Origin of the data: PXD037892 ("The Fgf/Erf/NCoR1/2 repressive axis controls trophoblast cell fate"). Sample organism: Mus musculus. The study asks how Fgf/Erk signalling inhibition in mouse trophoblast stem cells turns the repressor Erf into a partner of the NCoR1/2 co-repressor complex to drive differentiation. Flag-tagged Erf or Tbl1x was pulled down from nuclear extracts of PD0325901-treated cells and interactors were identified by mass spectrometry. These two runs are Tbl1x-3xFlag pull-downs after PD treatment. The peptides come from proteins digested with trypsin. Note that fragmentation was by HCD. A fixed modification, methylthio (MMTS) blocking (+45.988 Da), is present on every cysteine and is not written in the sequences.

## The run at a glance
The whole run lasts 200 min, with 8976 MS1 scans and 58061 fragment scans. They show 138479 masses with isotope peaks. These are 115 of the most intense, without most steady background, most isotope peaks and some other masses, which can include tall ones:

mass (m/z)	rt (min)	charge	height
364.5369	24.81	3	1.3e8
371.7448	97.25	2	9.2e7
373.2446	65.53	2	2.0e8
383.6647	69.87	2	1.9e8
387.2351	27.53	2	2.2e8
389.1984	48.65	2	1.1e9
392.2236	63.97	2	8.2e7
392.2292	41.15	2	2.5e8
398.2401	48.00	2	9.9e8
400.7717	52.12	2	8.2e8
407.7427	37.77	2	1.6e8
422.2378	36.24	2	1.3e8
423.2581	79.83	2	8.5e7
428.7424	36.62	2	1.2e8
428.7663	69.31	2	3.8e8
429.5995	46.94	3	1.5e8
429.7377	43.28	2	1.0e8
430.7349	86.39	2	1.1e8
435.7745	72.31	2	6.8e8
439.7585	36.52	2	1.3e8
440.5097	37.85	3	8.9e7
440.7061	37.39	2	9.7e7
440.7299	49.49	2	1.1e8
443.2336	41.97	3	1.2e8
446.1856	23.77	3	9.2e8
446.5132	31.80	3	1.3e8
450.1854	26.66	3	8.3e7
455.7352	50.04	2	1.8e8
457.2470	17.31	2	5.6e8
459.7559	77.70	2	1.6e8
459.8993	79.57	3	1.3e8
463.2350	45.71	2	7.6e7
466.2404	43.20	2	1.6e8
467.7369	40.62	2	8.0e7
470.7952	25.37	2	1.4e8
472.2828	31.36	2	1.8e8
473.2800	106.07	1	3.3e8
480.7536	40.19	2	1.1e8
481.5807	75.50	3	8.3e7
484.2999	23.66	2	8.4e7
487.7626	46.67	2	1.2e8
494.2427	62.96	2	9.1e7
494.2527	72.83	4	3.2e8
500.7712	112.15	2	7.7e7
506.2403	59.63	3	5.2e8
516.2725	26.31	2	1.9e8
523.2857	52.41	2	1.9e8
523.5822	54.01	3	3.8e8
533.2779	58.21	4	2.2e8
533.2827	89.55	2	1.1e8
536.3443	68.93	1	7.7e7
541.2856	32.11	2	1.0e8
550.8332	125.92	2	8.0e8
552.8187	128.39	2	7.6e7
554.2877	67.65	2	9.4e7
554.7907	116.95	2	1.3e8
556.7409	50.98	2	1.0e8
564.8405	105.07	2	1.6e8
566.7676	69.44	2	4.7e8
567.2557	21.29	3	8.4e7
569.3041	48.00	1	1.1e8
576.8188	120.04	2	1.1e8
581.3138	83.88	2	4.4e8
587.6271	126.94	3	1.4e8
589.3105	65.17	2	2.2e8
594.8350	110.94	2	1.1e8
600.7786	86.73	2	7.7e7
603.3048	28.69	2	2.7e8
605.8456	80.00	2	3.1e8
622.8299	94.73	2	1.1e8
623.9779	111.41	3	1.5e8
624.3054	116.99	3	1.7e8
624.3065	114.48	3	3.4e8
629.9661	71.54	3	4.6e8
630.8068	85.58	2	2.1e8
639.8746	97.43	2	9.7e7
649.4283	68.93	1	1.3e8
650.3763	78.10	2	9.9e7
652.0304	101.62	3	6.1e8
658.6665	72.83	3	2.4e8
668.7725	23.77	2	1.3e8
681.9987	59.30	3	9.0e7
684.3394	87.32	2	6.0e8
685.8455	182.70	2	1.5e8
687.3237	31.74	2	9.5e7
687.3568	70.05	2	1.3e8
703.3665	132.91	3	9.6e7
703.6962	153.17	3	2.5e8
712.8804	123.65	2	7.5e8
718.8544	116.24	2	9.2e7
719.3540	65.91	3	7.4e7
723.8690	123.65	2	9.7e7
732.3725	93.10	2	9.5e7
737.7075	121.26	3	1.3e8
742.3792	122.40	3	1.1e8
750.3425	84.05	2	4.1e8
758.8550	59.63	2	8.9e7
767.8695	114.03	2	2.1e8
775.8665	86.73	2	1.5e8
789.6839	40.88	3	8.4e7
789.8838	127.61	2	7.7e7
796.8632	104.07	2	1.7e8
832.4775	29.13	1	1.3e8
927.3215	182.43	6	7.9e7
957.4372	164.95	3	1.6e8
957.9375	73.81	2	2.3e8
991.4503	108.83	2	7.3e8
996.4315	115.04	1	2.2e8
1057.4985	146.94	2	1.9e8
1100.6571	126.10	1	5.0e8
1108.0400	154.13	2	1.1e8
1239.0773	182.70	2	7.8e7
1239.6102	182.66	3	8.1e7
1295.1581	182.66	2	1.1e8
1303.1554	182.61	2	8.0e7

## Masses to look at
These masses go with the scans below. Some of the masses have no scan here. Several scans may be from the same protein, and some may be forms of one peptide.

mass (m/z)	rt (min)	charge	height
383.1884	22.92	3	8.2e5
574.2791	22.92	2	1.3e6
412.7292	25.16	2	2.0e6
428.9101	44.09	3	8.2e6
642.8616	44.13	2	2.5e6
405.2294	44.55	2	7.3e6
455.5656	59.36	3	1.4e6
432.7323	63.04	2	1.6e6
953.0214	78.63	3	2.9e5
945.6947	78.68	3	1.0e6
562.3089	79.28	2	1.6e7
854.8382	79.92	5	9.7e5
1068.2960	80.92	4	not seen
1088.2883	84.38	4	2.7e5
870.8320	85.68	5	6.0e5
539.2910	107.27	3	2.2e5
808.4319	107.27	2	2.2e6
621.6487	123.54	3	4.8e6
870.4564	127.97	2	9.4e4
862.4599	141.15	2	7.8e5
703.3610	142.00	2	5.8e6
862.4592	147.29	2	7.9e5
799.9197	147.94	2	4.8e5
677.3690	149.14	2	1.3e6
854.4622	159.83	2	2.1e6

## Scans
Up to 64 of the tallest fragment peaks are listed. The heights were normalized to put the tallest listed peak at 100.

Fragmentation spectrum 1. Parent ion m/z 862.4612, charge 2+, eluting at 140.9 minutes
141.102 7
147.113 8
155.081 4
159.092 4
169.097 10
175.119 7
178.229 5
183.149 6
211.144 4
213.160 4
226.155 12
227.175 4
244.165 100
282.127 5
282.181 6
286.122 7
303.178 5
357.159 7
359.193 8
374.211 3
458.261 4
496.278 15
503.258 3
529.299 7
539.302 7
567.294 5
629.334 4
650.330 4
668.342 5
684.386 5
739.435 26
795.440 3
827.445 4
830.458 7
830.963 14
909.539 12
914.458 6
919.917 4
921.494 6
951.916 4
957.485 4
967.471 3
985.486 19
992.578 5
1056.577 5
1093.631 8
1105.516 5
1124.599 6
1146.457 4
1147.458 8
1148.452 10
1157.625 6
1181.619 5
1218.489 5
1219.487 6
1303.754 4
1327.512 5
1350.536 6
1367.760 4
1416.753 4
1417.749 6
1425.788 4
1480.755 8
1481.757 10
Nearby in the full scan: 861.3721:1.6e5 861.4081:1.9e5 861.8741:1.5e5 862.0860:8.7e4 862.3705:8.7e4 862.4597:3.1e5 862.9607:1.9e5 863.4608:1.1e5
Peptide candidates:
- APMGPLTM(+15.99)GLPLAVDPK: 99%
Source protein: Nuclear receptor corepressor 2 (Ncor2, Q9WU42)
Interpreted peaks:
244.165	y2
739.435	y7
985.486	b10
496.278	int PLAVD
830.963	p-CH4SO++ 13C
909.539	y9
226.155	y2-H2O
169.097	b2
1481.757	b15 13C
147.113	y1
1480.755	b15
1093.631	y11-CH4SO
359.193	y3
286.122	int PMG
357.159	b4
830.458	p-CH4SO++
141.102	a2
539.302	a6
529.299	y5
1417.749	b15-CH4SO 13C
1157.625	y11
282.181	int PLA
183.149	int PL-CO
992.578	y10-CH4SO
668.342	b7
684.386	y13++
567.294	b6
1056.577	y10
282.127	b3-H2O
211.144	int PL
1416.753	b15-CH4SO
458.261	y4
1303.754	y13-CH4SO
650.330	b7-H2O
1367.760	y13
155.081	int GP
629.334	int PLTM(+15.99)GL
957.485	a10
967.471	b10-H2O

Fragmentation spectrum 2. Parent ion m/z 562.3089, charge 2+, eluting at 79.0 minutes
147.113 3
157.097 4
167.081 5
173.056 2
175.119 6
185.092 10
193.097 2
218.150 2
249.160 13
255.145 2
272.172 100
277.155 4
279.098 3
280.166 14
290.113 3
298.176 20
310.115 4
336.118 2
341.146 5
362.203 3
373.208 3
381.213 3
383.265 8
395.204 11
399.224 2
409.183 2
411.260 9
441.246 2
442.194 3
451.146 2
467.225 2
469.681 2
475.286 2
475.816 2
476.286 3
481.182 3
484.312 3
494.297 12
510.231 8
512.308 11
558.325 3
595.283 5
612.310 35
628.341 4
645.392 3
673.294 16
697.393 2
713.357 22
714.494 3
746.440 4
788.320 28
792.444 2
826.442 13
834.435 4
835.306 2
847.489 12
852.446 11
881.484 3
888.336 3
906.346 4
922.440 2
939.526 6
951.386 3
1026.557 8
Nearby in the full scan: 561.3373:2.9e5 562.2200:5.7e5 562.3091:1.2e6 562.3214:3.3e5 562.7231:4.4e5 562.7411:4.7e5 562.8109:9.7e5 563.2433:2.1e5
Peptide candidates:
- PSLLTPAGDPR: 99%
Source protein: Nuclear receptor corepressor 2 (Ncor2, Q9WU42)
Interpreted peaks:
272.172	y2
612.310	y6
713.357	y7
298.176	b3
280.166	b3-H2O
826.442	y8
494.297	b5-H2O
512.308	b5
852.446	b9
185.092	b2
411.260	b4
1026.557	y10
383.265	a4
939.526	y9
175.119	y1
167.081	b2-H2O
341.146	int PAGD
595.283	y6-NH3
834.435	b9-H2O
157.097	a2
484.312	a5
173.056	int GD
255.145	y2-NH3

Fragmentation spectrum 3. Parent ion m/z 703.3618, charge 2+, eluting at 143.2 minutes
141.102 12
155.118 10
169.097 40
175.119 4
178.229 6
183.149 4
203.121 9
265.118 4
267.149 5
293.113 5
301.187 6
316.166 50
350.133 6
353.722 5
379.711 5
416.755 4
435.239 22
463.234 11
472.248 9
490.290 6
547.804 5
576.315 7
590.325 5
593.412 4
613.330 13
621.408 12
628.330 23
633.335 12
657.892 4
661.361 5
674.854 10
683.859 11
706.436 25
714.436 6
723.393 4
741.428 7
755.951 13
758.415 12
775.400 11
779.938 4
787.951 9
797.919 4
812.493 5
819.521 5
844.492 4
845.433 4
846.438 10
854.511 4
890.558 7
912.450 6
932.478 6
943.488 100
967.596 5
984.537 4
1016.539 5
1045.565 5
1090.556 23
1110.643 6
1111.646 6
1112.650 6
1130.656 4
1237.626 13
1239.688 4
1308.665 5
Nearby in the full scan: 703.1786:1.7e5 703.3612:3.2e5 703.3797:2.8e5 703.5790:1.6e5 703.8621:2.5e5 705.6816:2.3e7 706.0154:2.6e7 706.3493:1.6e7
Peptide candidates:
- PAFFPAFPTEGPK: 99%
Source protein: Nuclear receptor corepressor 2 (Ncor2, Q9WU42)
Interpreted peaks:
943.488	y9
316.166	b3
169.097	b2
1090.556	y10
628.330	y6
435.239	a4
1237.626	y11
141.102	a2
775.400	y7
463.234	b4
846.438	y8
472.248	y9++
301.187	y3
1308.665	y12

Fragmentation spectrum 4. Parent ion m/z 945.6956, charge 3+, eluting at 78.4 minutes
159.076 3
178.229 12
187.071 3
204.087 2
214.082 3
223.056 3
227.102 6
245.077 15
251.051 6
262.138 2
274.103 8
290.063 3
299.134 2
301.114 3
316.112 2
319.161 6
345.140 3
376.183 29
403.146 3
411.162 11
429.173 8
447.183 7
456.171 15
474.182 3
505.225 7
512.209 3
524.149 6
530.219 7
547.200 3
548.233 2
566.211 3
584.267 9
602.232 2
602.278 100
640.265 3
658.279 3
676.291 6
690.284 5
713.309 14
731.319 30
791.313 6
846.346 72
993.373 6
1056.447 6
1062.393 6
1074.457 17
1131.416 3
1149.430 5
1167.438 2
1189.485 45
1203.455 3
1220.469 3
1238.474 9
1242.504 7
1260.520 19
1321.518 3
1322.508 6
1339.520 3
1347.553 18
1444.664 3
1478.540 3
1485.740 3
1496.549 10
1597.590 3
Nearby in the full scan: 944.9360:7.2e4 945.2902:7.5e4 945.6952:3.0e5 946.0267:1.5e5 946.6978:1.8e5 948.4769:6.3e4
Peptide candidates:
- GSSSGATQDSDSSATCSADEVDEPEGGDK: 99%
Source protein: Nuclear receptor corepressor 2 (Ncor2, Q9WU42)
Interpreted peaks:
602.278	y6
846.346	y8
1189.485	y11
731.319	y7
376.183	y4
1260.520	y12
1347.553	y13
1074.457	y10
456.171	int PEGGD
245.077	int DE
713.309	y7-H2O
1496.549	y14
584.267	y6-H2O
1238.474	b14
429.173	b6-H2O
274.103	int SAD
1242.504	y12-H2O
505.225	y5
447.183	b6
530.219	b7-H2O
251.051	int TC
227.102	int EP
1056.447	y10-H2O
993.373	b11
791.313	b9
319.161	y3
676.291	b8
1062.393	b12-H2O
1149.430	b13-H2O
301.114	b4-H2O
1597.590	y15
159.076	int SA
658.279	b8-H2O
1220.469	b14-H2O
214.082	b3-H2O
223.056	int TC-CO
1339.520	b15
1321.518	b15-H2O
187.071	int AD
1478.540	y14-H2O
345.140	int TQD
403.146	int SADE
316.112	int ADE
262.138	y2
1167.438	b13
548.233	b7

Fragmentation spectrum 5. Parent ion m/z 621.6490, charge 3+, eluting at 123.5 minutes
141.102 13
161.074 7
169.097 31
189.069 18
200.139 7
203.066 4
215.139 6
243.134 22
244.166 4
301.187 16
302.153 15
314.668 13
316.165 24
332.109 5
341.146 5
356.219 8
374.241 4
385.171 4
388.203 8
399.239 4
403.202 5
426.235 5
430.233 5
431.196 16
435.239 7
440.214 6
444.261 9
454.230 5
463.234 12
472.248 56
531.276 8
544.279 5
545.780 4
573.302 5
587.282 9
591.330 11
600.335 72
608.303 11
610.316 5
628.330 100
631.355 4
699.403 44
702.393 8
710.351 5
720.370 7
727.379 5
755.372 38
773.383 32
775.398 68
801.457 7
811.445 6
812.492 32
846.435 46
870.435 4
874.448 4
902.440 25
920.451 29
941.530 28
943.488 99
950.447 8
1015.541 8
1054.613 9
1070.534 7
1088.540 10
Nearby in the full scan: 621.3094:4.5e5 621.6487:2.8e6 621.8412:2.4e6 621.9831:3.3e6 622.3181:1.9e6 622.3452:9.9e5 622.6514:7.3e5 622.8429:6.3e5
Against scan 3, the neutral mass is about 457.22 Da heavier. Shared peaks include scan 3's y3, y6, y7, y8, y9 and y9++. Shifted by that mass: that scan's b3 to 773.383 (b7 here), b4 to 920.451 (b8 here).
Peptide candidates:
- EAEKPAFFPAFPTEGPK: 99%
Source protein: Nuclear receptor corepressor 2 (Ncor2, Q9WU42)
Interpreted peaks:
628.330	y6
943.488	y9
775.398	y7
472.248	y9++
846.435	y8
755.372	b7-H2O
773.383	b7
169.097	int PA
920.451	b8
902.440	b8-H2O
316.165	int PAF
301.187	y3
314.668	y6++
141.102	int PA-CO
463.234	int PAFF
608.303	b6-H2O
1088.540	b10
444.261	int KPAF
531.276	y5
388.203	y7++
1070.534	b10-H2O
440.214	b4-H2O
610.316	y6-H2O
430.233	y4
426.235	int AEKP
545.780	y10++
244.166	y2
385.171	int PTEG
Probable second peptide in the scan: GMLEIVPENIK, 2+, precursor 621.84. Ions: b2 189.069, b3 302.153, y3 374.241, b4 431.196, b5 544.279, y5 600.335, y6 699.403, y7 812.492, y8 941.530, y9 1054.613

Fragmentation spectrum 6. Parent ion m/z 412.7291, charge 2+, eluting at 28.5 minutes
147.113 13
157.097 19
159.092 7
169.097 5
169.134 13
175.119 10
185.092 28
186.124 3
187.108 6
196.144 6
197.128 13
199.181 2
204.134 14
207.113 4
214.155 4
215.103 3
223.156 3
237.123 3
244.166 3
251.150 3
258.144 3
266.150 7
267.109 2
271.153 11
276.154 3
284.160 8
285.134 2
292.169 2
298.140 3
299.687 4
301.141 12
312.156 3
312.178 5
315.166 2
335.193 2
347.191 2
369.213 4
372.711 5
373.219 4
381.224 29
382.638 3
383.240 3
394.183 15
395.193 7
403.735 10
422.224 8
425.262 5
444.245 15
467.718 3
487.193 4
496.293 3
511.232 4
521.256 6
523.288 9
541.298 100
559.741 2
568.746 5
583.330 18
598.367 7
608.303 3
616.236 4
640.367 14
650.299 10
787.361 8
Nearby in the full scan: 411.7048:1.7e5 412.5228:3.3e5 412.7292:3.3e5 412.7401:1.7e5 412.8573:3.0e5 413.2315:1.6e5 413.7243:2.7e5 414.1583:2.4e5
Peptide candidates:
- SPVPPAEK: 99%
Source protein: Nuclear receptor corepressor 2 (Ncor2, Q9WU42)
Interpreted peaks:
541.298	y5
185.092	b2
157.097	a2
444.245	y4
640.367	y6
169.134	int PV-CO
197.128	int PV
147.113	y1
271.153	y5++
523.288	y5-H2O
284.160	b3
266.150	b3-H2O
395.193	int PPAE
169.097	int PA
369.213	y7++
276.154	y2
298.140	int PAE
258.144	y2-H2O
347.191	y3

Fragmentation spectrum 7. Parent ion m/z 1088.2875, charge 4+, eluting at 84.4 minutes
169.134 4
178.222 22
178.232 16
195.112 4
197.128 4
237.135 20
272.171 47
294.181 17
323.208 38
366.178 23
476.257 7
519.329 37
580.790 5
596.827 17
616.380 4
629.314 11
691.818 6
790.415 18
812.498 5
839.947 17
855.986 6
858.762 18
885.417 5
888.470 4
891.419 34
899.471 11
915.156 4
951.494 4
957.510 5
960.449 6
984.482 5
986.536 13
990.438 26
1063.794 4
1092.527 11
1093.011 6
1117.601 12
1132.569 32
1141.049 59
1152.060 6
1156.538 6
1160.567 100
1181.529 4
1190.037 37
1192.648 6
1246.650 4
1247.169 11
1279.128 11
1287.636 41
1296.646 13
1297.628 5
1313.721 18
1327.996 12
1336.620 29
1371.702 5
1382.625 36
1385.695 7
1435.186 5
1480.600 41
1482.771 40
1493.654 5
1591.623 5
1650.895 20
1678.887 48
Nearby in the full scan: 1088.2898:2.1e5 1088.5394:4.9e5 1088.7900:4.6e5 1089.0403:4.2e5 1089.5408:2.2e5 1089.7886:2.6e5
Peptide candidates:
- VHEPPREDTVPPKPVPPVPPPTQHLQPEGDVSQQSGGS(+79.97)PR: 75%
- VHEPPREDTVPPKPVPPVPPPTQHLQPEGDVSQQS(+79.97)GGSPR: 10%
- another sequence or form: 15%
These differ only in where the modification sits.
Source protein: Nuclear receptor corepressor 2 (Ncor2, Q9WU42)
Interpreted peaks for the leading candidate:
1160.567	b10
1141.049	y22-H3PO4++
1678.887	b15
272.171	y2
1480.600	y14
1287.636	y25-H3PO4++
1482.771	b13
323.208	int PPK
1190.037	y22++
519.329	int PPKPV
1382.625	y14-H3PO4
891.419	y25+++
1132.569	a10
1336.620	y25++
366.178	b3
1650.895	a15
237.135	b2
790.415	b14++
294.181	int VPP
839.947	b15++
986.536	b18++
1296.646	y36+++
1092.527	y21-H3PO4++
629.314	b11++
1385.695	y27-H3PO4++
1156.538	y12-H3PO4
960.449	b8
691.818	y14-H3PO4++
957.510	b26+++
580.790	b10++
984.482	y10-H3PO4
1591.623	y15-NH3
885.417	y9-H3PO4
888.470	b16++
169.134	int VP-CO
616.380	int PPKPVP
1246.650	b23++
1181.529	y22-NH3++
1063.794	p-H3PO4++++
197.128	int VP
195.112	int PP

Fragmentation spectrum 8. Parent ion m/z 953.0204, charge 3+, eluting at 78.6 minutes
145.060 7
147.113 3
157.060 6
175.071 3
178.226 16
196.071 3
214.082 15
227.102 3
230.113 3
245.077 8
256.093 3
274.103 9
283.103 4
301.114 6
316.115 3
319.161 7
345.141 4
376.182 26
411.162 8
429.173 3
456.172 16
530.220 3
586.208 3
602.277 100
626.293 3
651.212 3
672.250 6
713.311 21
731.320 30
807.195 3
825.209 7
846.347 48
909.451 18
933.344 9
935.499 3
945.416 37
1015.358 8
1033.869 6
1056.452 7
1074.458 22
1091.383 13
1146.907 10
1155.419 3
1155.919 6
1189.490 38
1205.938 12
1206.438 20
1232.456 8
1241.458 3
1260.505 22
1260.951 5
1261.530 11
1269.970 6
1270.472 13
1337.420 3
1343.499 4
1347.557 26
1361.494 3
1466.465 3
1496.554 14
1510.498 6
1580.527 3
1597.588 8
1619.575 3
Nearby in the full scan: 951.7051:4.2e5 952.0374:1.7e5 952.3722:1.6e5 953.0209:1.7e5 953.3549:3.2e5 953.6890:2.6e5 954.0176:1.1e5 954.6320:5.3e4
Relative to scan 4, the neutral mass is about 21.97 Da heavier. Shared peaks include scan 4's y6, y7, y8, y10, y11, y13, y14 and y15. Shifted by that mass: that scan's b11 to 1015.358, b15 to 1361.494.
Peptide candidates:
- GSSSGATQDSDSSATCSADEVDEPEGGDK, carrying a sodium ion in place of a proton (+21.982 Da) at an undetermined site: 90%
Source protein: Nuclear receptor corepressor 2 (Ncor2, Q9WU42)
Interpreted peaks:
602.277	y6
846.347	y8
1189.490	y11
945.416	y9
731.320	y7
1347.557	y13
376.182	y4
1074.458	y10
713.311	y7-H2O
1206.438	y23++ 13C
456.172	int PEGGD
214.082	b3-H2O
1496.554	y14
1091.383	y21++
1270.472	y25++ 13C
1205.938	y23++
1146.907	y22-NH3++
274.103	int SAD
1232.456	y24-H2O++
245.077	int DE
1597.588	y15
1015.358	b11
1056.452	y10-H2O
319.161	y3
145.060	b2
1033.869	y20++
1269.970	y25++
1155.919	y22++ 13C
301.114	b4-H2O
1510.498	b16
157.060	int SS-H2O
1343.499	b15-H2O
345.141	int TQD
1361.494	b15
429.173	b6-H2O
1241.458	y24++
530.220	b7-H2O
256.093	int SAD-H2O
227.102	int EP
316.115	int ADE
147.113	y1
1155.419	y22++
175.071	int SS
230.113	int TQ

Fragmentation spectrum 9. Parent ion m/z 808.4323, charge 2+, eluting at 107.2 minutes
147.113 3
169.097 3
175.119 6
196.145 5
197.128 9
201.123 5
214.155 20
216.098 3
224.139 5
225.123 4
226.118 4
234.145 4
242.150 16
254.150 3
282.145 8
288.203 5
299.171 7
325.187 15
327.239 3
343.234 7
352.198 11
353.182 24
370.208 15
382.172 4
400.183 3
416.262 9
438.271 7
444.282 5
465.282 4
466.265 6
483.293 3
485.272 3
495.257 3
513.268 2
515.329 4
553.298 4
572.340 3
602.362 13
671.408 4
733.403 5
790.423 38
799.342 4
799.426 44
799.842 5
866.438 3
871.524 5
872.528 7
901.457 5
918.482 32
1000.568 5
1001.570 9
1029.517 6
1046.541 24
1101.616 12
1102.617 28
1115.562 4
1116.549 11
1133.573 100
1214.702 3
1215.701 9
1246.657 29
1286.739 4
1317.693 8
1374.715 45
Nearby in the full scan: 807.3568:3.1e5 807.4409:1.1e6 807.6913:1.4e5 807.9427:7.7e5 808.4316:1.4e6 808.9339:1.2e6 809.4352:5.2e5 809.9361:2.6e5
Peptide candidates:
- QLGAISQQGMSVQLR: 99%
Source protein: Nuclear receptor corepressor 2 (Ncor2, Q9WU42)
Interpreted peaks:
1133.573	y10
1374.715	y13
799.426	p-H2O++
790.423	y7
918.482	y8
1246.657	y11
353.182	b4-NH3
1046.541	y9
214.155	a2
242.150	b2
370.208	b4
602.362	y5
1116.549	y10-NH3
352.198	b4-H2O
416.262	y3
282.145	b3-NH3
1317.693	y12
299.171	b3
175.119	y1
466.265	b5-NH3
1029.517	y9-NH3
733.403	y6
901.457	y8-NH3
288.203	y2
224.139	b2-H2O
201.123	int IS
465.282	b5-H2O
225.123	b2-NH3
515.329	y4
1115.562	y10-H2O
553.298	b6-NH3
866.438	b9-NH3
483.293	b5
216.098	int SQ

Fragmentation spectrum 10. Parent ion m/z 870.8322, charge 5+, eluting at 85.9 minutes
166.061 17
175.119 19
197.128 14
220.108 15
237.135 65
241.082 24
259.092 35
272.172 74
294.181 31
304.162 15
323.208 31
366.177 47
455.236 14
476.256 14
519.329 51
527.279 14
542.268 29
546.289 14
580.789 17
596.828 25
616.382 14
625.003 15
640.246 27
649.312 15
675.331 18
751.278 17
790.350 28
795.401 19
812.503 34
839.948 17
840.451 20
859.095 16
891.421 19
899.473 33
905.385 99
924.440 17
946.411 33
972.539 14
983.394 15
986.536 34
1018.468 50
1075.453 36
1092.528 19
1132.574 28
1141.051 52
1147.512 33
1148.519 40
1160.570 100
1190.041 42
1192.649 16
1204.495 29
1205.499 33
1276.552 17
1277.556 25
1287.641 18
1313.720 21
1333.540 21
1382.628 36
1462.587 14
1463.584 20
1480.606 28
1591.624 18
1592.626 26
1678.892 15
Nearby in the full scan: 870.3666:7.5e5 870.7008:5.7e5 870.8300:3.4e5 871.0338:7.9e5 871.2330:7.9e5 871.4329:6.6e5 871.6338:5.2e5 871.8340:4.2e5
Peptide candidates:
- VHEPPREDTVPPKPVPPVPPPTQHLQPEGDVSQQSGGS(+79.97)PR: 85%
- another sequence or form: 15%
Source protein: Nuclear receptor corepressor 2 (Ncor2, Q9WU42)
Interpreted peaks:
1160.570	b10
272.172	y2
237.135	b2
1141.051	y22-H3PO4++
519.329	int PPKPV
366.177	b3
1190.041	y22++
1382.628	y14-H3PO4
986.536	b18++
323.208	int PPK
294.181	int VPP
542.268	b5-H2O
1132.574	a10
1480.606	y14
640.246	y6
1463.584	y14-NH3
840.451	b15++ 13C
175.119	y1
1092.528	y21-H3PO4++
891.421	y25+++
1287.641	y25-H3PO4++
839.948	b15++
924.440	y26+++
580.789	b10++
751.278	y7-NH3
983.394	y9
625.003	b17+++
1678.892	b15
527.279	b14+++
1462.587	y14-H2O
455.236	y5-H3PO4
616.382	int PPKPVP
197.128	int VP

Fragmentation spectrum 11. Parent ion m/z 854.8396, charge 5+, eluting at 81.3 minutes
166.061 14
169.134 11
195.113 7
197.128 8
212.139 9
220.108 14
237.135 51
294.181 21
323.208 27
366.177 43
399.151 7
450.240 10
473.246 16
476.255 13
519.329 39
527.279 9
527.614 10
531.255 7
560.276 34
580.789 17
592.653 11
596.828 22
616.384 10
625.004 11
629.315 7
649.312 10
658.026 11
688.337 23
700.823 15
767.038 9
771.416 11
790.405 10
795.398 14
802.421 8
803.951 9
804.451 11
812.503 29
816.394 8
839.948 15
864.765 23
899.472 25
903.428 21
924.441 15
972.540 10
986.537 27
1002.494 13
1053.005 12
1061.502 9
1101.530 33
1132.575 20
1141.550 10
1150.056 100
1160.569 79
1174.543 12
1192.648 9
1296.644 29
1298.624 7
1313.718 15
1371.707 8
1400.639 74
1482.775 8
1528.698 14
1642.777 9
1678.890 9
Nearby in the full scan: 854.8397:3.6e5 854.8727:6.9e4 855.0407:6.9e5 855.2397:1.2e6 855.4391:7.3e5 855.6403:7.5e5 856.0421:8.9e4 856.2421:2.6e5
Compared with scan 10, the neutral mass is about 79.96 Da lighter. Shared peaks include that scan's b3, b10, b10++, b14+++, b15, b15++, b17+++ and b18++. Shifted by that mass, divided by the ion's charge: scan 10's y9 to 903.428, y14 to 1400.639, y22++ to 1150.056, y25+++ to 864.765.
Peptide candidates:
- VHEPPREDTVPPKPVPPVPPPTQHLQPEGDVSQQSGGSPR: 99%
Source protein: Nuclear receptor corepressor 2 (Ncor2, Q9WU42)
Interpreted peaks:
1150.056	y22++
1160.569	b10
1400.639	y14
237.135	b2
366.177	b3
519.329	int PPKPV
1101.530	y21++
1296.644	y25++
323.208	int PPK
986.537	b18++
864.765	y25+++
688.337	y7
294.181	int VPP
903.428	y9
1132.575	a10
580.789	b10++
473.246	y5
839.948	b15++
700.823	y14++
1528.698	y15
1002.494	y10
1053.005	y20++
1174.543	y12
169.134	int VP-CO
592.653	b16+++
625.004	b17+++
658.026	b18+++
616.384	int PPKPVP
527.614	b14+++ 13C
1141.550	y22-NH3++
767.038	y22+++
1061.502	b9
1678.890	b15
527.279	b14+++
1482.775	b13
197.128	int VP
816.394	y8
195.113	int PP
629.315	b11++
531.255	b9++
399.151	int PEGD

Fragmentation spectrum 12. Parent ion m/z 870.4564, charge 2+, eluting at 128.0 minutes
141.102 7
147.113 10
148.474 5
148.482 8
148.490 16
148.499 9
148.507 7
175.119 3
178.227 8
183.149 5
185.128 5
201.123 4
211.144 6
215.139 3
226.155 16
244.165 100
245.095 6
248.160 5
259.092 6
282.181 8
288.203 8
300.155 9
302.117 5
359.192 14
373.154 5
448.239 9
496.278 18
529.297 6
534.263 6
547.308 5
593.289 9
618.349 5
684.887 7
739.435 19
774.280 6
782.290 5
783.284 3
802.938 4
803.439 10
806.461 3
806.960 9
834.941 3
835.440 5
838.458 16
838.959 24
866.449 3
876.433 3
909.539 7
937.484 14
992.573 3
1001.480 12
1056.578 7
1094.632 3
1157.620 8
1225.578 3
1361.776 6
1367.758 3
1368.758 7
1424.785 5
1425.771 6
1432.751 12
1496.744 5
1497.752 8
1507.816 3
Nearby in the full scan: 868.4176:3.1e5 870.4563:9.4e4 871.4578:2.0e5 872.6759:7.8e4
Compared with scan 1, the neutral mass is about 15.99 Da heavier. Shared peaks include that scan's y2, y3, y5, y7, y9, y10, y11 and y13. Moved by the same mass: scan 1's b4 to 373.154, b10 to 1001.480, b15 to 1496.744.
Peptide candidates:
- APM(+15.99)GPLTM(+15.99)GLPLAVDPK: 99%
Source protein: Nuclear receptor corepressor 2 (Ncor2, Q9WU42)
Interpreted peaks:
244.165	y2
838.959	p-CH4SO++ 13C
739.435	y7
496.278	int PLAVD
838.458	p-CH4SO++
226.155	y2-H2O
937.484	b10-CH4SO
359.192	y3
1432.751	b15-CH4SO
1001.480	b10
147.113	y1
1497.752	b15 13C
1157.620	y11
282.181	int PLA
909.539	y9
141.102	a2
1056.578	y10
529.297	y5
1496.744	b15
835.440	y16++ 13C
1424.785	y14
302.117	int PM(+15.99)G
373.154	b4
802.938	y16-CH4SO++
834.941	y16++
1367.758	y13
992.573	y10-CH4SO
1507.816	y15-CH4SO

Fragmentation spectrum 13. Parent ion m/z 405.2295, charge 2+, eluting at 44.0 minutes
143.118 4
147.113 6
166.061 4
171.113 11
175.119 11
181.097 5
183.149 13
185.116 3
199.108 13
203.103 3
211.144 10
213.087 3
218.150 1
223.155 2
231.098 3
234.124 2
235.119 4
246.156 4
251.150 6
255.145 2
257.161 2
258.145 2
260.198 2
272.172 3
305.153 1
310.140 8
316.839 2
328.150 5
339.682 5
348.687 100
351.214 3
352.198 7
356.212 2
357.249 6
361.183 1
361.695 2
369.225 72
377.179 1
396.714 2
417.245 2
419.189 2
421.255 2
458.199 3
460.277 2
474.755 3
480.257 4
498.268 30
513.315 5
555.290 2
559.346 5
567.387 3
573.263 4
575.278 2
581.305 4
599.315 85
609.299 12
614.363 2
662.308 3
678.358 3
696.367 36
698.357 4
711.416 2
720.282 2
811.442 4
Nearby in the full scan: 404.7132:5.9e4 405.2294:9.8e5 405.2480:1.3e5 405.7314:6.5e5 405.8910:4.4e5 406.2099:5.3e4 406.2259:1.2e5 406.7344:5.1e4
Peptide candidates:
- LPTEPPR: 99%
Source protein: Nuclear receptor corepressor 2 (Ncor2, Q9WU42)
Interpreted peaks:
348.687	y6++
599.315	y5
369.225	y3
696.367	y6
498.268	y4
199.108	int PT
183.149	a2
171.113	int PT-CO
175.119	y1
211.144	b2
310.140	int PTE-H2O
352.198	y3-NH3
328.150	int PTE
339.682	y6-H2O++
181.097	int PT-H2O
581.305	y5-H2O
480.257	y4-H2O
272.172	y2
351.214	y3-H2O
213.087	int TE-H2O
231.098	int TE
203.103	int TE-CO
678.358	y6-H2O
396.714	p-NH3++
255.145	y2-NH3

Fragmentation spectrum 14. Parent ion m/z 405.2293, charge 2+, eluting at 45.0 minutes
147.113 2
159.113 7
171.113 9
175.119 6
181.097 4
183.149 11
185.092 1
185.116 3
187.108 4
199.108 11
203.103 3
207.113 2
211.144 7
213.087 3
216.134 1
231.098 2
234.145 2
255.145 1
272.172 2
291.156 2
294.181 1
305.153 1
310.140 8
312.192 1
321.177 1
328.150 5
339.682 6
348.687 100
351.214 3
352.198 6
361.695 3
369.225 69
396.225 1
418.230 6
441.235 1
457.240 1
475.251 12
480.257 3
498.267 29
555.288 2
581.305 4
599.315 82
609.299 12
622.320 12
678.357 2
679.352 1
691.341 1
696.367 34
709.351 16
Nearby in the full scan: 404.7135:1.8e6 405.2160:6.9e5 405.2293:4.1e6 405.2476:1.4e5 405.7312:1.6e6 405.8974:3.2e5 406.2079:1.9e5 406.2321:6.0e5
The same precursor as scan 13. Shared peaks include scan 13's b2, y1, y2, y3, y4, y5, y6 and y6++.
Peptide candidates:
- LPTEPPR: 99%
Source protein: Nuclear receptor corepressor 2 (Ncor2, Q9WU42)
Interpreted peaks:
348.687	y6++
599.315	y5
369.225	y3
696.367	y6
498.267	y4
183.149	a2
199.108	int PT
171.113	int PT-CO
310.140	int PTE-H2O
211.144	b2
175.119	y1
352.198	y3-NH3
339.682	y6-H2O++
328.150	int PTE
181.097	int PT-H2O
581.305	y5-H2O
480.257	y4-H2O
351.214	y3-H2O
213.087	int TE-H2O
203.103	int TE-CO
272.172	y2
678.357	y6-H2O
231.098	int TE
291.156	y5-H2O++
312.192	b3
255.145	y2-NH3
396.225	p-H2O++
294.181	b3-H2O
441.235	b4

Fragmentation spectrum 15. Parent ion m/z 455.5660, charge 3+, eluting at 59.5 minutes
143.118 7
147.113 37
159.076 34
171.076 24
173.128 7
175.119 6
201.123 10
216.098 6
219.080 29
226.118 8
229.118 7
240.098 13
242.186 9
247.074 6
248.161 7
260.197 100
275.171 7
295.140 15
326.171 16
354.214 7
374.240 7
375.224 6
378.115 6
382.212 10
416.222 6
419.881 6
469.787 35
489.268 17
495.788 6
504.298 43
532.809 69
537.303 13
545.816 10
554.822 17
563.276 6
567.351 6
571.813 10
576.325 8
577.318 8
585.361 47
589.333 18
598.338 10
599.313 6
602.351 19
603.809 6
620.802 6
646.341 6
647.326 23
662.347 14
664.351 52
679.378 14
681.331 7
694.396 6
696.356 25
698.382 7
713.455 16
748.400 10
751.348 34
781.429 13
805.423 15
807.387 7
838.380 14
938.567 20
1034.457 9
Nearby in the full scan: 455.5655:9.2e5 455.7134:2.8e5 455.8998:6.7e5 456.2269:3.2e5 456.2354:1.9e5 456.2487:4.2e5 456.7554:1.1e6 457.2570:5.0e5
Peptide candidates:
- ASTS(+79.97)PQKPLDLK: 99%
Source protein: Nuclear receptor corepressor 2 (Ncor2, Q9WU42)
Interpreted peaks:
260.197	y2
585.361	y5
504.298	y9-H3PO4++
147.113	y1
469.787	y8++
159.076	b2
647.326	y11++
938.567	y8
554.822	y10-H3PO4++
713.455	y6
326.171	int PLD
679.378	int PQKPLD
598.338	y11-H3PO4++
242.186	y2-H2O
354.214	int PQK
567.351	y5-H2O
375.224	y3
603.809	y10++

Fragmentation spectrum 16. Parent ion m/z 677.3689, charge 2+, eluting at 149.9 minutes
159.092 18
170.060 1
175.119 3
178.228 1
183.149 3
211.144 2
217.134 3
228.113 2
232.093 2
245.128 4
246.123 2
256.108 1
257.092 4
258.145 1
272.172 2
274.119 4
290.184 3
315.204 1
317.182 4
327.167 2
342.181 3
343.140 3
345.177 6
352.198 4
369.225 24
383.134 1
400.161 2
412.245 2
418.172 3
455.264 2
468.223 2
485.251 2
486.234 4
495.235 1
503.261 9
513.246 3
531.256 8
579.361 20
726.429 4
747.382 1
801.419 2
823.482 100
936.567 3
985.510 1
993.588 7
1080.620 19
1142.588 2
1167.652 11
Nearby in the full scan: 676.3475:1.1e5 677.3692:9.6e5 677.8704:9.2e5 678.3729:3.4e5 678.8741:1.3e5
Peptide candidates:
- WSSGLPFPIPPR: 99%
Source protein: Nuclear receptor corepressor 2 (Ncor2, Q9WU42)
Interpreted peaks:
823.482	y7
369.225	y3
579.361	y5
1080.620	y10
159.092	imm(W)
1167.652	y11
503.261	a5
531.256	b5
993.588	y9
345.177	int SSGL
245.128	int PF
274.119	b2
726.429	y6
352.198	y3-NH3
342.181	int PFP
217.134	int PF-CO
513.246	b5-H2O
175.119	y1
183.149	int LP-CO
418.172	b4
936.567	y8
343.140	b3-H2O
412.245	y7++
455.264	int LPFP
246.123	a2
232.093	int SSG
400.161	b4-H2O
211.144	int LP
272.172	y2
258.145	int SGL
256.108	b2-H2O
985.510	b9

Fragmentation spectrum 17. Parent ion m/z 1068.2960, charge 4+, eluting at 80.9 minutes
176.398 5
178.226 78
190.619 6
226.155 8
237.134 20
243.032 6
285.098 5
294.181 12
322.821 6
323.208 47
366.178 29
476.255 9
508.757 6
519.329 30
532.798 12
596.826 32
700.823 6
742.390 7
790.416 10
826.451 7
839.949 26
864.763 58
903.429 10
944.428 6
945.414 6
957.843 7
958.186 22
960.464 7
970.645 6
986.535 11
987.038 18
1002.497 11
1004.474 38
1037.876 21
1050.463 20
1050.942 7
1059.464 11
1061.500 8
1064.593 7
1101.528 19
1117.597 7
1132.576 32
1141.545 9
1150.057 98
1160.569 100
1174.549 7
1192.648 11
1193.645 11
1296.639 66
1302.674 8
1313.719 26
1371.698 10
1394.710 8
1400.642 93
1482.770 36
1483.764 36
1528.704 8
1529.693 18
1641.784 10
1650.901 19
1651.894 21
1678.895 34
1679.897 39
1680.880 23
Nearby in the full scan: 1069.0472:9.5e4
The same neutral mass as scan 11, at another charge and at about the same time. Recurring here: scan 11's y12, y14, y14++, y15, y21++, y22++, y25++ and y25+++.
Peptide candidates:
- VHEPPREDTVPPKPVPPVPPPTQHLQPEGDVSQQSGGSPR: 90%
Source protein: Nuclear receptor corepressor 2 (Ncor2, Q9WU42)
Interpreted peaks:
1160.569	b10
1150.057	y22++
1400.642	y14
1296.639	y25++
864.763	y25+++
323.208	int PPK
1679.897	b15 13C
1004.474	y19++
1483.764	b13 13C
1482.770	b13
1678.895	b15
1132.576	a10
519.329	int PPKPV
366.178	b3
839.949	b15++
1651.894	a15 13C
237.134	b2
1101.528	y21++
1650.901	a15
987.038	b18++ 13C
294.181	int VPP
1002.497	y10
986.535	b18++
903.429	y9
1641.784	y16
790.416	b14++
1141.545	y22-NH3++
1061.500	b9
226.155	int PK
1394.710	y27++
1528.704	y15
1174.549	y12
960.464	b8
700.823	y14++

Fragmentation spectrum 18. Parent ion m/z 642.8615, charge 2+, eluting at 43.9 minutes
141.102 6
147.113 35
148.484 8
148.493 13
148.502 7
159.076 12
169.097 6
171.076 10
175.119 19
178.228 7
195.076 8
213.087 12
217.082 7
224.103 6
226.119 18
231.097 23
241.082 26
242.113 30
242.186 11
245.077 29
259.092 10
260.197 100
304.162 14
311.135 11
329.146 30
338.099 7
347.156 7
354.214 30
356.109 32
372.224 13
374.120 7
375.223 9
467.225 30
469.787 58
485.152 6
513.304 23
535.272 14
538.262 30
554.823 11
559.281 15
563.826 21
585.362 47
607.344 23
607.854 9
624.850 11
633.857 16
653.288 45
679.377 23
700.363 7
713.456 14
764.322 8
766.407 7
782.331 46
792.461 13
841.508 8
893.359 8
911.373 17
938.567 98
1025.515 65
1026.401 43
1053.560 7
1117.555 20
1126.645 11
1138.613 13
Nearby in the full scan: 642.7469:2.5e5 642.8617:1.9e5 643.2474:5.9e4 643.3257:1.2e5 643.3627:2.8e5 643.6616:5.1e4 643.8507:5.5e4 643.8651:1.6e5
Compared with scan 15, the neutral mass is about 79.97 Da lighter. Recurring here: that scan's b2, y1, y2, y3, y5, y6, y8 and y8++. Moved by the same mass, divided by the ion's charge: that scan's y10++ to 563.826, y11++ to 607.344.
Peptide candidates:
- ASTSPQKPLDLK: 99%
Source protein: Nuclear receptor corepressor 2 (Ncor2, Q9WU42)
Interpreted peaks:
260.197	y2
938.567	y8
469.787	y8++
585.362	y5
147.113	y1
329.146	b4-H2O
242.113	b3-H2O
354.214	int PQK
513.304	y9++
679.377	int PQKPLD
607.344	y11++
563.826	y10++
226.119	int PQ
633.857	p-H2O++
713.456	y6
1138.613	b11
159.076	b2
1126.645	y10
554.823	y10-H2O++
242.186	y2-H2O
375.223	y3
841.508	y7
700.363	b7
347.156	b4
Probable second peptide in the scan: EEDEEDAYER, 2+, precursor 642.75. Ions: y1 175.119, b2 259.092, y2 304.162, b3 374.120, y3 467.225, y4 538.262, y5 653.288, y6 782.331, y7 911.373, y8 1026.401

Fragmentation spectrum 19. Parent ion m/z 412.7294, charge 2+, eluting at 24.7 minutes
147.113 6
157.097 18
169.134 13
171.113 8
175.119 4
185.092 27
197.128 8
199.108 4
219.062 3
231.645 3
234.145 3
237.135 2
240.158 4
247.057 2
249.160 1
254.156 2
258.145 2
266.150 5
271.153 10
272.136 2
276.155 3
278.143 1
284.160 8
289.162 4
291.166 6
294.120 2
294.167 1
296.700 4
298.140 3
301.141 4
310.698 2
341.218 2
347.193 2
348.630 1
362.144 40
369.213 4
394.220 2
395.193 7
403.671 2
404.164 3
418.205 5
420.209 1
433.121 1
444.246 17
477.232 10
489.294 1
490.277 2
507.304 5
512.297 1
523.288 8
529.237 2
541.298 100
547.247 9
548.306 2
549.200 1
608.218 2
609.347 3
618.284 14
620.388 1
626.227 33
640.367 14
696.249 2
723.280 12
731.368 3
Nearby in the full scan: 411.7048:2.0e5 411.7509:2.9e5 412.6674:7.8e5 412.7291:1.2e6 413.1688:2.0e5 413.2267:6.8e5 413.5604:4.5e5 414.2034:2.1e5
Same precursor as scan 6, but 4 min earlier. Shared peaks include scan 6's y1, y2, y3, y4, y5, y5++, y6 and y7++.
Peptide candidates:
- SPVPPAEK: 99%
Source protein: Nuclear receptor corepressor 2 (Ncor2, Q9WU42)
Interpreted peaks:
541.298	y5
185.092	b2
157.097	a2
444.246	y4
640.367	y6
169.134	int PV-CO
271.153	y5++
197.128	int PV
523.288	y5-H2O
284.160	b3
395.193	int PPAE
147.113	y1
266.150	b3-H2O
369.213	y7++
298.140	int PAE
276.155	y2
258.145	y2-H2O
347.193	y3
Probable second peptide in the scan: TPCGEGSK, 2+, precursor 412.67. Ions: b2 199.108, y2 234.145, y3 291.166, y4 420.209, y5 477.232, y6 626.227, y7 723.280

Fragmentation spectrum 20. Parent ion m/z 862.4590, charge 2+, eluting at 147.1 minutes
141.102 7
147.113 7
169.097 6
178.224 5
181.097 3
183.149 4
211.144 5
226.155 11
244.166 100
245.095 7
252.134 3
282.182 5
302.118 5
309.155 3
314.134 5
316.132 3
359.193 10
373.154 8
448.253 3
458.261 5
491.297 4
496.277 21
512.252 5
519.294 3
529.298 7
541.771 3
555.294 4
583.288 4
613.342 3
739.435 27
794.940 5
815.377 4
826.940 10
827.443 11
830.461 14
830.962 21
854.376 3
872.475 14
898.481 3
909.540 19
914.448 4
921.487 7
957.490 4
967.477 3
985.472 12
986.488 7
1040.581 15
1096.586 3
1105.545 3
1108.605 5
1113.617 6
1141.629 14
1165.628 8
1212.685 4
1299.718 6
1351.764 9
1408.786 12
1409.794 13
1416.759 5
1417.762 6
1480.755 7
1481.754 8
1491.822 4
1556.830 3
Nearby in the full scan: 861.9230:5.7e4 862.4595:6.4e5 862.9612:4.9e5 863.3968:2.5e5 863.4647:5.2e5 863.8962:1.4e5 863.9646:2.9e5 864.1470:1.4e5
Same precursor as scan 1, but 6 min later. A modification may sit on another residue here, which would move the fragments between the two sites. Recurring here: scan 1's b15, y1, y2, y3, y4, y5, y7 and y9.
Peptide candidates:
- APM(+15.99)GPLTMGLPLAVDPK: 99%
Source protein: Nuclear receptor corepressor 2 (Ncor2, Q9WU42)
Interpreted peaks:
244.166	y2
739.435	y7
830.962	p-CH4SO++ 13C
496.277	int PLAVD
909.540	y9
1040.581	y10
830.461	p-CH4SO++
1141.629	y11
1409.794	y14 13C
1408.786	y14
226.155	y2-H2O
827.443	y16++ 13C
359.193	y3
826.940	y16++
1351.764	y13
1481.754	b15 13C
373.154	b4
529.298	y5
147.113	y1
1480.755	b15
141.102	a2
245.095	int PM(+15.99)
921.487	b10-CH4SO
169.097	b2
1417.762	b15-CH4SO 13C
302.118	int PM(+15.99)G
1416.759	b15-CH4SO
458.261	y4
794.940	y16-CH4SO++
512.252	int PM(+15.99)GPL
211.144	int PL
282.182	int PLA
583.288	b6
555.294	a6
1491.822	y15-CH4SO
183.149	int PL-CO
815.377	b8
316.132	b3
309.155	b4-CH4SO
519.294	b6-CH4SO
252.134	b3-CH4SO
967.477	b10-H2O

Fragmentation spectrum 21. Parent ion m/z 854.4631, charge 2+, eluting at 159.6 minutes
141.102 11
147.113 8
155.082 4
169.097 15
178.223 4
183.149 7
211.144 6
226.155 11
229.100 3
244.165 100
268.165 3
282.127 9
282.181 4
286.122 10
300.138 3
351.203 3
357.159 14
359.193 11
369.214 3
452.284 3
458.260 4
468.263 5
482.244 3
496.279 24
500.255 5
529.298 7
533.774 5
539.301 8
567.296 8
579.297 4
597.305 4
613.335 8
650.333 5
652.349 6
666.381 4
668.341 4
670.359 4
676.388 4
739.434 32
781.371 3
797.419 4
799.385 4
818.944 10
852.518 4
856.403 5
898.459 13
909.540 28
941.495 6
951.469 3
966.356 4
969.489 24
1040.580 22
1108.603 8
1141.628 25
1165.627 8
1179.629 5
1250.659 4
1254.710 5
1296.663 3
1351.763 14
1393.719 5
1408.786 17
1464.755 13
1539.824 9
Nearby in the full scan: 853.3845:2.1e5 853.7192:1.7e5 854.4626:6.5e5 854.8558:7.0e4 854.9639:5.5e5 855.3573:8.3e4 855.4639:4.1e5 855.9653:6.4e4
Relative to scan 20, this peptide measures about 15.99 Da lighter. Shared peaks include scan 20's y4, y5, y7, y9, y10, y11, y13 and y14. Shifted by that mass: scan 20's b3 to 300.138, b4 to 357.159, b6 to 567.296, b8 to 799.385, b15 to 1464.755.
Peptide candidates:
- APMGPLTMGLPLAVDPK: 99%
Source protein: Nuclear receptor corepressor 2 (Ncor2, Q9WU42)
Interpreted peaks:
244.165	y2
739.434	y7
909.540	y9
1141.628	y11
496.279	int PLAVD
969.489	b10
1040.580	y10
1408.786	y14
169.097	b2
1351.763	y13
357.159	b4
1464.755	b15
141.102	a2
359.193	y3
226.155	y2-H2O
818.944	y16++
286.122	int PMG
1539.824	y15
282.127	b3-H2O
147.113	y1
613.335	int PLTMGL
539.301	a6
567.296	b6
183.149	int PL-CO
529.298	y5
941.495	a10
211.144	int PL
650.333	b7-H2O
856.403	b9
1179.629	b12
1254.710	y12
500.255	int PLTMG
676.388	y13++
799.385	b8
1250.659	b13
282.181	int PLA
597.305	int PMGPLT
155.082	int GP
458.260	y4
668.341	b7
852.518	y8
229.100	int PM
369.214	int GPLT
781.371	b8-H2O
268.165	int GPL
300.138	b3

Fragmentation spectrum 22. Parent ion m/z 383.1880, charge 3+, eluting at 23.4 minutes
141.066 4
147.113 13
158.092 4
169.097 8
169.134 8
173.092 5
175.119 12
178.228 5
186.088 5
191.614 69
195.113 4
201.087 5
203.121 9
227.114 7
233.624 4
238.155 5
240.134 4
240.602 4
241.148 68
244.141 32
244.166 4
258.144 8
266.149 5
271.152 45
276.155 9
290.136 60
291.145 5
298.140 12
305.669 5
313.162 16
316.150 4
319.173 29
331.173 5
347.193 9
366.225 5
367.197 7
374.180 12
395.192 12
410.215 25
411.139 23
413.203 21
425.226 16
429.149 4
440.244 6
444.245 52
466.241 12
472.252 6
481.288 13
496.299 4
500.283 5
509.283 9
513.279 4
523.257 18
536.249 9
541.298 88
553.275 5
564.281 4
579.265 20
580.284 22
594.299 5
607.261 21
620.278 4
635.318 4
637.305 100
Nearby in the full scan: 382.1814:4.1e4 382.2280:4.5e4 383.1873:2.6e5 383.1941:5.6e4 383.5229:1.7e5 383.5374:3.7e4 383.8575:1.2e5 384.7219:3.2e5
Relative to scan 19, the neutral mass is about 323.10 Da heavier. The peaks in common include scan 19's y1, y2, y3, y4, y5 and y5++. Moved by the same mass: scan 19's b3 to 607.261 (b5 here).
Peptide candidates:
- SRS(+79.97)PVPPAEK: 98%
Source protein: Nuclear receptor corepressor 2 (Ncor2, Q9WU42)
Interpreted peaks:
541.298	y5
444.245	y4
271.152	y5++
244.141	b2
410.215	b4-H3PO4
411.139	b3
607.261	b5
579.265	a5
313.162	b3-H3PO4
147.113	y1
395.192	int PPAE
298.140	int PAE
347.193	y3
276.155	y2
509.283	b5-H3PO4
258.144	y2-H2O
227.114	b2-NH3
266.149	int PPA

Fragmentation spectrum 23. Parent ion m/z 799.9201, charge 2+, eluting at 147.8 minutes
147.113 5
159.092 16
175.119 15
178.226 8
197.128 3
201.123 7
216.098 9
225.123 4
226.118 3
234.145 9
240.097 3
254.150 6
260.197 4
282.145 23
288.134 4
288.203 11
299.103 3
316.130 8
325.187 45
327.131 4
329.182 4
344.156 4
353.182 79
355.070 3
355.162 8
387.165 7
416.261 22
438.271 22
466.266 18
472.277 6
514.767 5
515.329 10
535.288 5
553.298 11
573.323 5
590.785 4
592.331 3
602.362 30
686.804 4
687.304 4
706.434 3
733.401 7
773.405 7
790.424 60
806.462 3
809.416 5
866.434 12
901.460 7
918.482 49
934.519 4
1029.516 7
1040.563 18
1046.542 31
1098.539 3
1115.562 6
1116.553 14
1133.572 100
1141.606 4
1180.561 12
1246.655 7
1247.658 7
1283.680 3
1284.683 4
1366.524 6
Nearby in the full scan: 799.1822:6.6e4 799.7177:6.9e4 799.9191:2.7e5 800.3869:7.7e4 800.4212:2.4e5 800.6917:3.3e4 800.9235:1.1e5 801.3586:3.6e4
Relative to scan 9, this peptide measures about 17.02 Da lighter. Recurring here: scan 9's y4, y5, y6, y7, y8, y9, y10 and y11. Moved by the same mass: that scan's b2 to 225.123, b3 to 282.145, b4 to 353.182, b5 to 466.266.
Peptide candidates:
- (-17.03)-QLGAISQQGMSVQLR: 99%
Source protein: Nuclear receptor corepressor 2 (Ncor2, Q9WU42)
Interpreted peaks:
1133.572	y10
353.182	b4
790.424	y7
918.482	y8
325.187	a4
1046.542	y9
602.362	y5
282.145	b3
416.261	y3
438.271	a5
466.266	b5
175.119	y1
1116.553	y10-NH3
866.434	b9
553.298	b6
288.203	y2
515.329	y4
216.098	int SQ
733.401	y6
1247.658	y11 13C
1029.516	y9-NH3
901.460	y8-NH3
201.123	int IS
1246.655	y11
254.150	a3
1115.562	y10-H2O
535.288	b6-H2O
514.767	y9-H2O++
809.416	b8
344.156	int SQQ
225.123	b2
329.182	int ISQ
197.128	a2

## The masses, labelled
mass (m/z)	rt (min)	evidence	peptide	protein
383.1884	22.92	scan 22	SRS(+79.97)PVPPAEK	Ncor2
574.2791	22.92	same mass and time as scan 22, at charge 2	SRS(+79.97)PVPPAEK	Ncor2
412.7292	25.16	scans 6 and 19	SPVPPAEK	Ncor2
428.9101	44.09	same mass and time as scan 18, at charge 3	ASTSPQKPLDLK	Ncor2
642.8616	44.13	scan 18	ASTSPQKPLDLK	Ncor2
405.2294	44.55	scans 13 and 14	LPTEPPR	Ncor2
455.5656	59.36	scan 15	ASTS(+79.97)PQKPLDLK	Ncor2
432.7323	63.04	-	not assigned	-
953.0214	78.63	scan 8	GSSSGATQDSDSSATCSADEVDEPEGGDK plus a sodium ion in place of a proton (+21.982 Da), site not determined	Ncor2
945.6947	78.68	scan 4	GSSSGATQDSDSSATCSADEVDEPEGGDK	Ncor2
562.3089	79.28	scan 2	PSLLTPAGDPR	Ncor2
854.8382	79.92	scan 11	VHEPPREDTVPPKPVPPVPPPTQHLQPEGDVSQQSGGSPR	Ncor2
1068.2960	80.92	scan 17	VHEPPREDTVPPKPVPPVPPPTQHLQPEGDVSQQSGGSPR	Ncor2
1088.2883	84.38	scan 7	VHEPPREDTVPPKPVPPVPPPTQHLQPEGDVSQQSGGS(+79.97)PR (site uncertain)	Ncor2
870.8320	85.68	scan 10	VHEPPREDTVPPKPVPPVPPPTQHLQPEGDVSQQSGGS(+79.97)PR	Ncor2
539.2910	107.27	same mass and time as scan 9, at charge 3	QLGAISQQGMSVQLR	Ncor2
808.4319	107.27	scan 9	QLGAISQQGMSVQLR	Ncor2
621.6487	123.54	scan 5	EAEKPAFFPAFPTEGPK	Ncor2
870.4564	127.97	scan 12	APM(+15.99)GPLTM(+15.99)GLPLAVDPK	Ncor2
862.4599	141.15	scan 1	APMGPLTM(+15.99)GLPLAVDPK	Ncor2
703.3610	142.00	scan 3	PAFFPAFPTEGPK	Ncor2
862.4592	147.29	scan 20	APM(+15.99)GPLTMGLPLAVDPK	Ncor2
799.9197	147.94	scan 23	(-17.03)-QLGAISQQGMSVQLR	Ncor2
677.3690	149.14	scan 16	WSSGLPFPIPPR	Ncor2
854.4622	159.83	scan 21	APMGPLTMGLPLAVDPK	Ncor2

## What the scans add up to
- Scans 1, 2, 3, 4, 5, 6, 7, 8, 9, 10, 11, 12, 13, 14, 15, 16, 17, 18, 19, 20, 21, 22 and 23: 12 peptides of Nuclear receptor corepressor 2 (Ncor2, Q9WU42). These scans cover residues 905-933, 941-963, 979-1018, 1021-1066, 1126-1140 and 1149-1165 of its 2472 residues.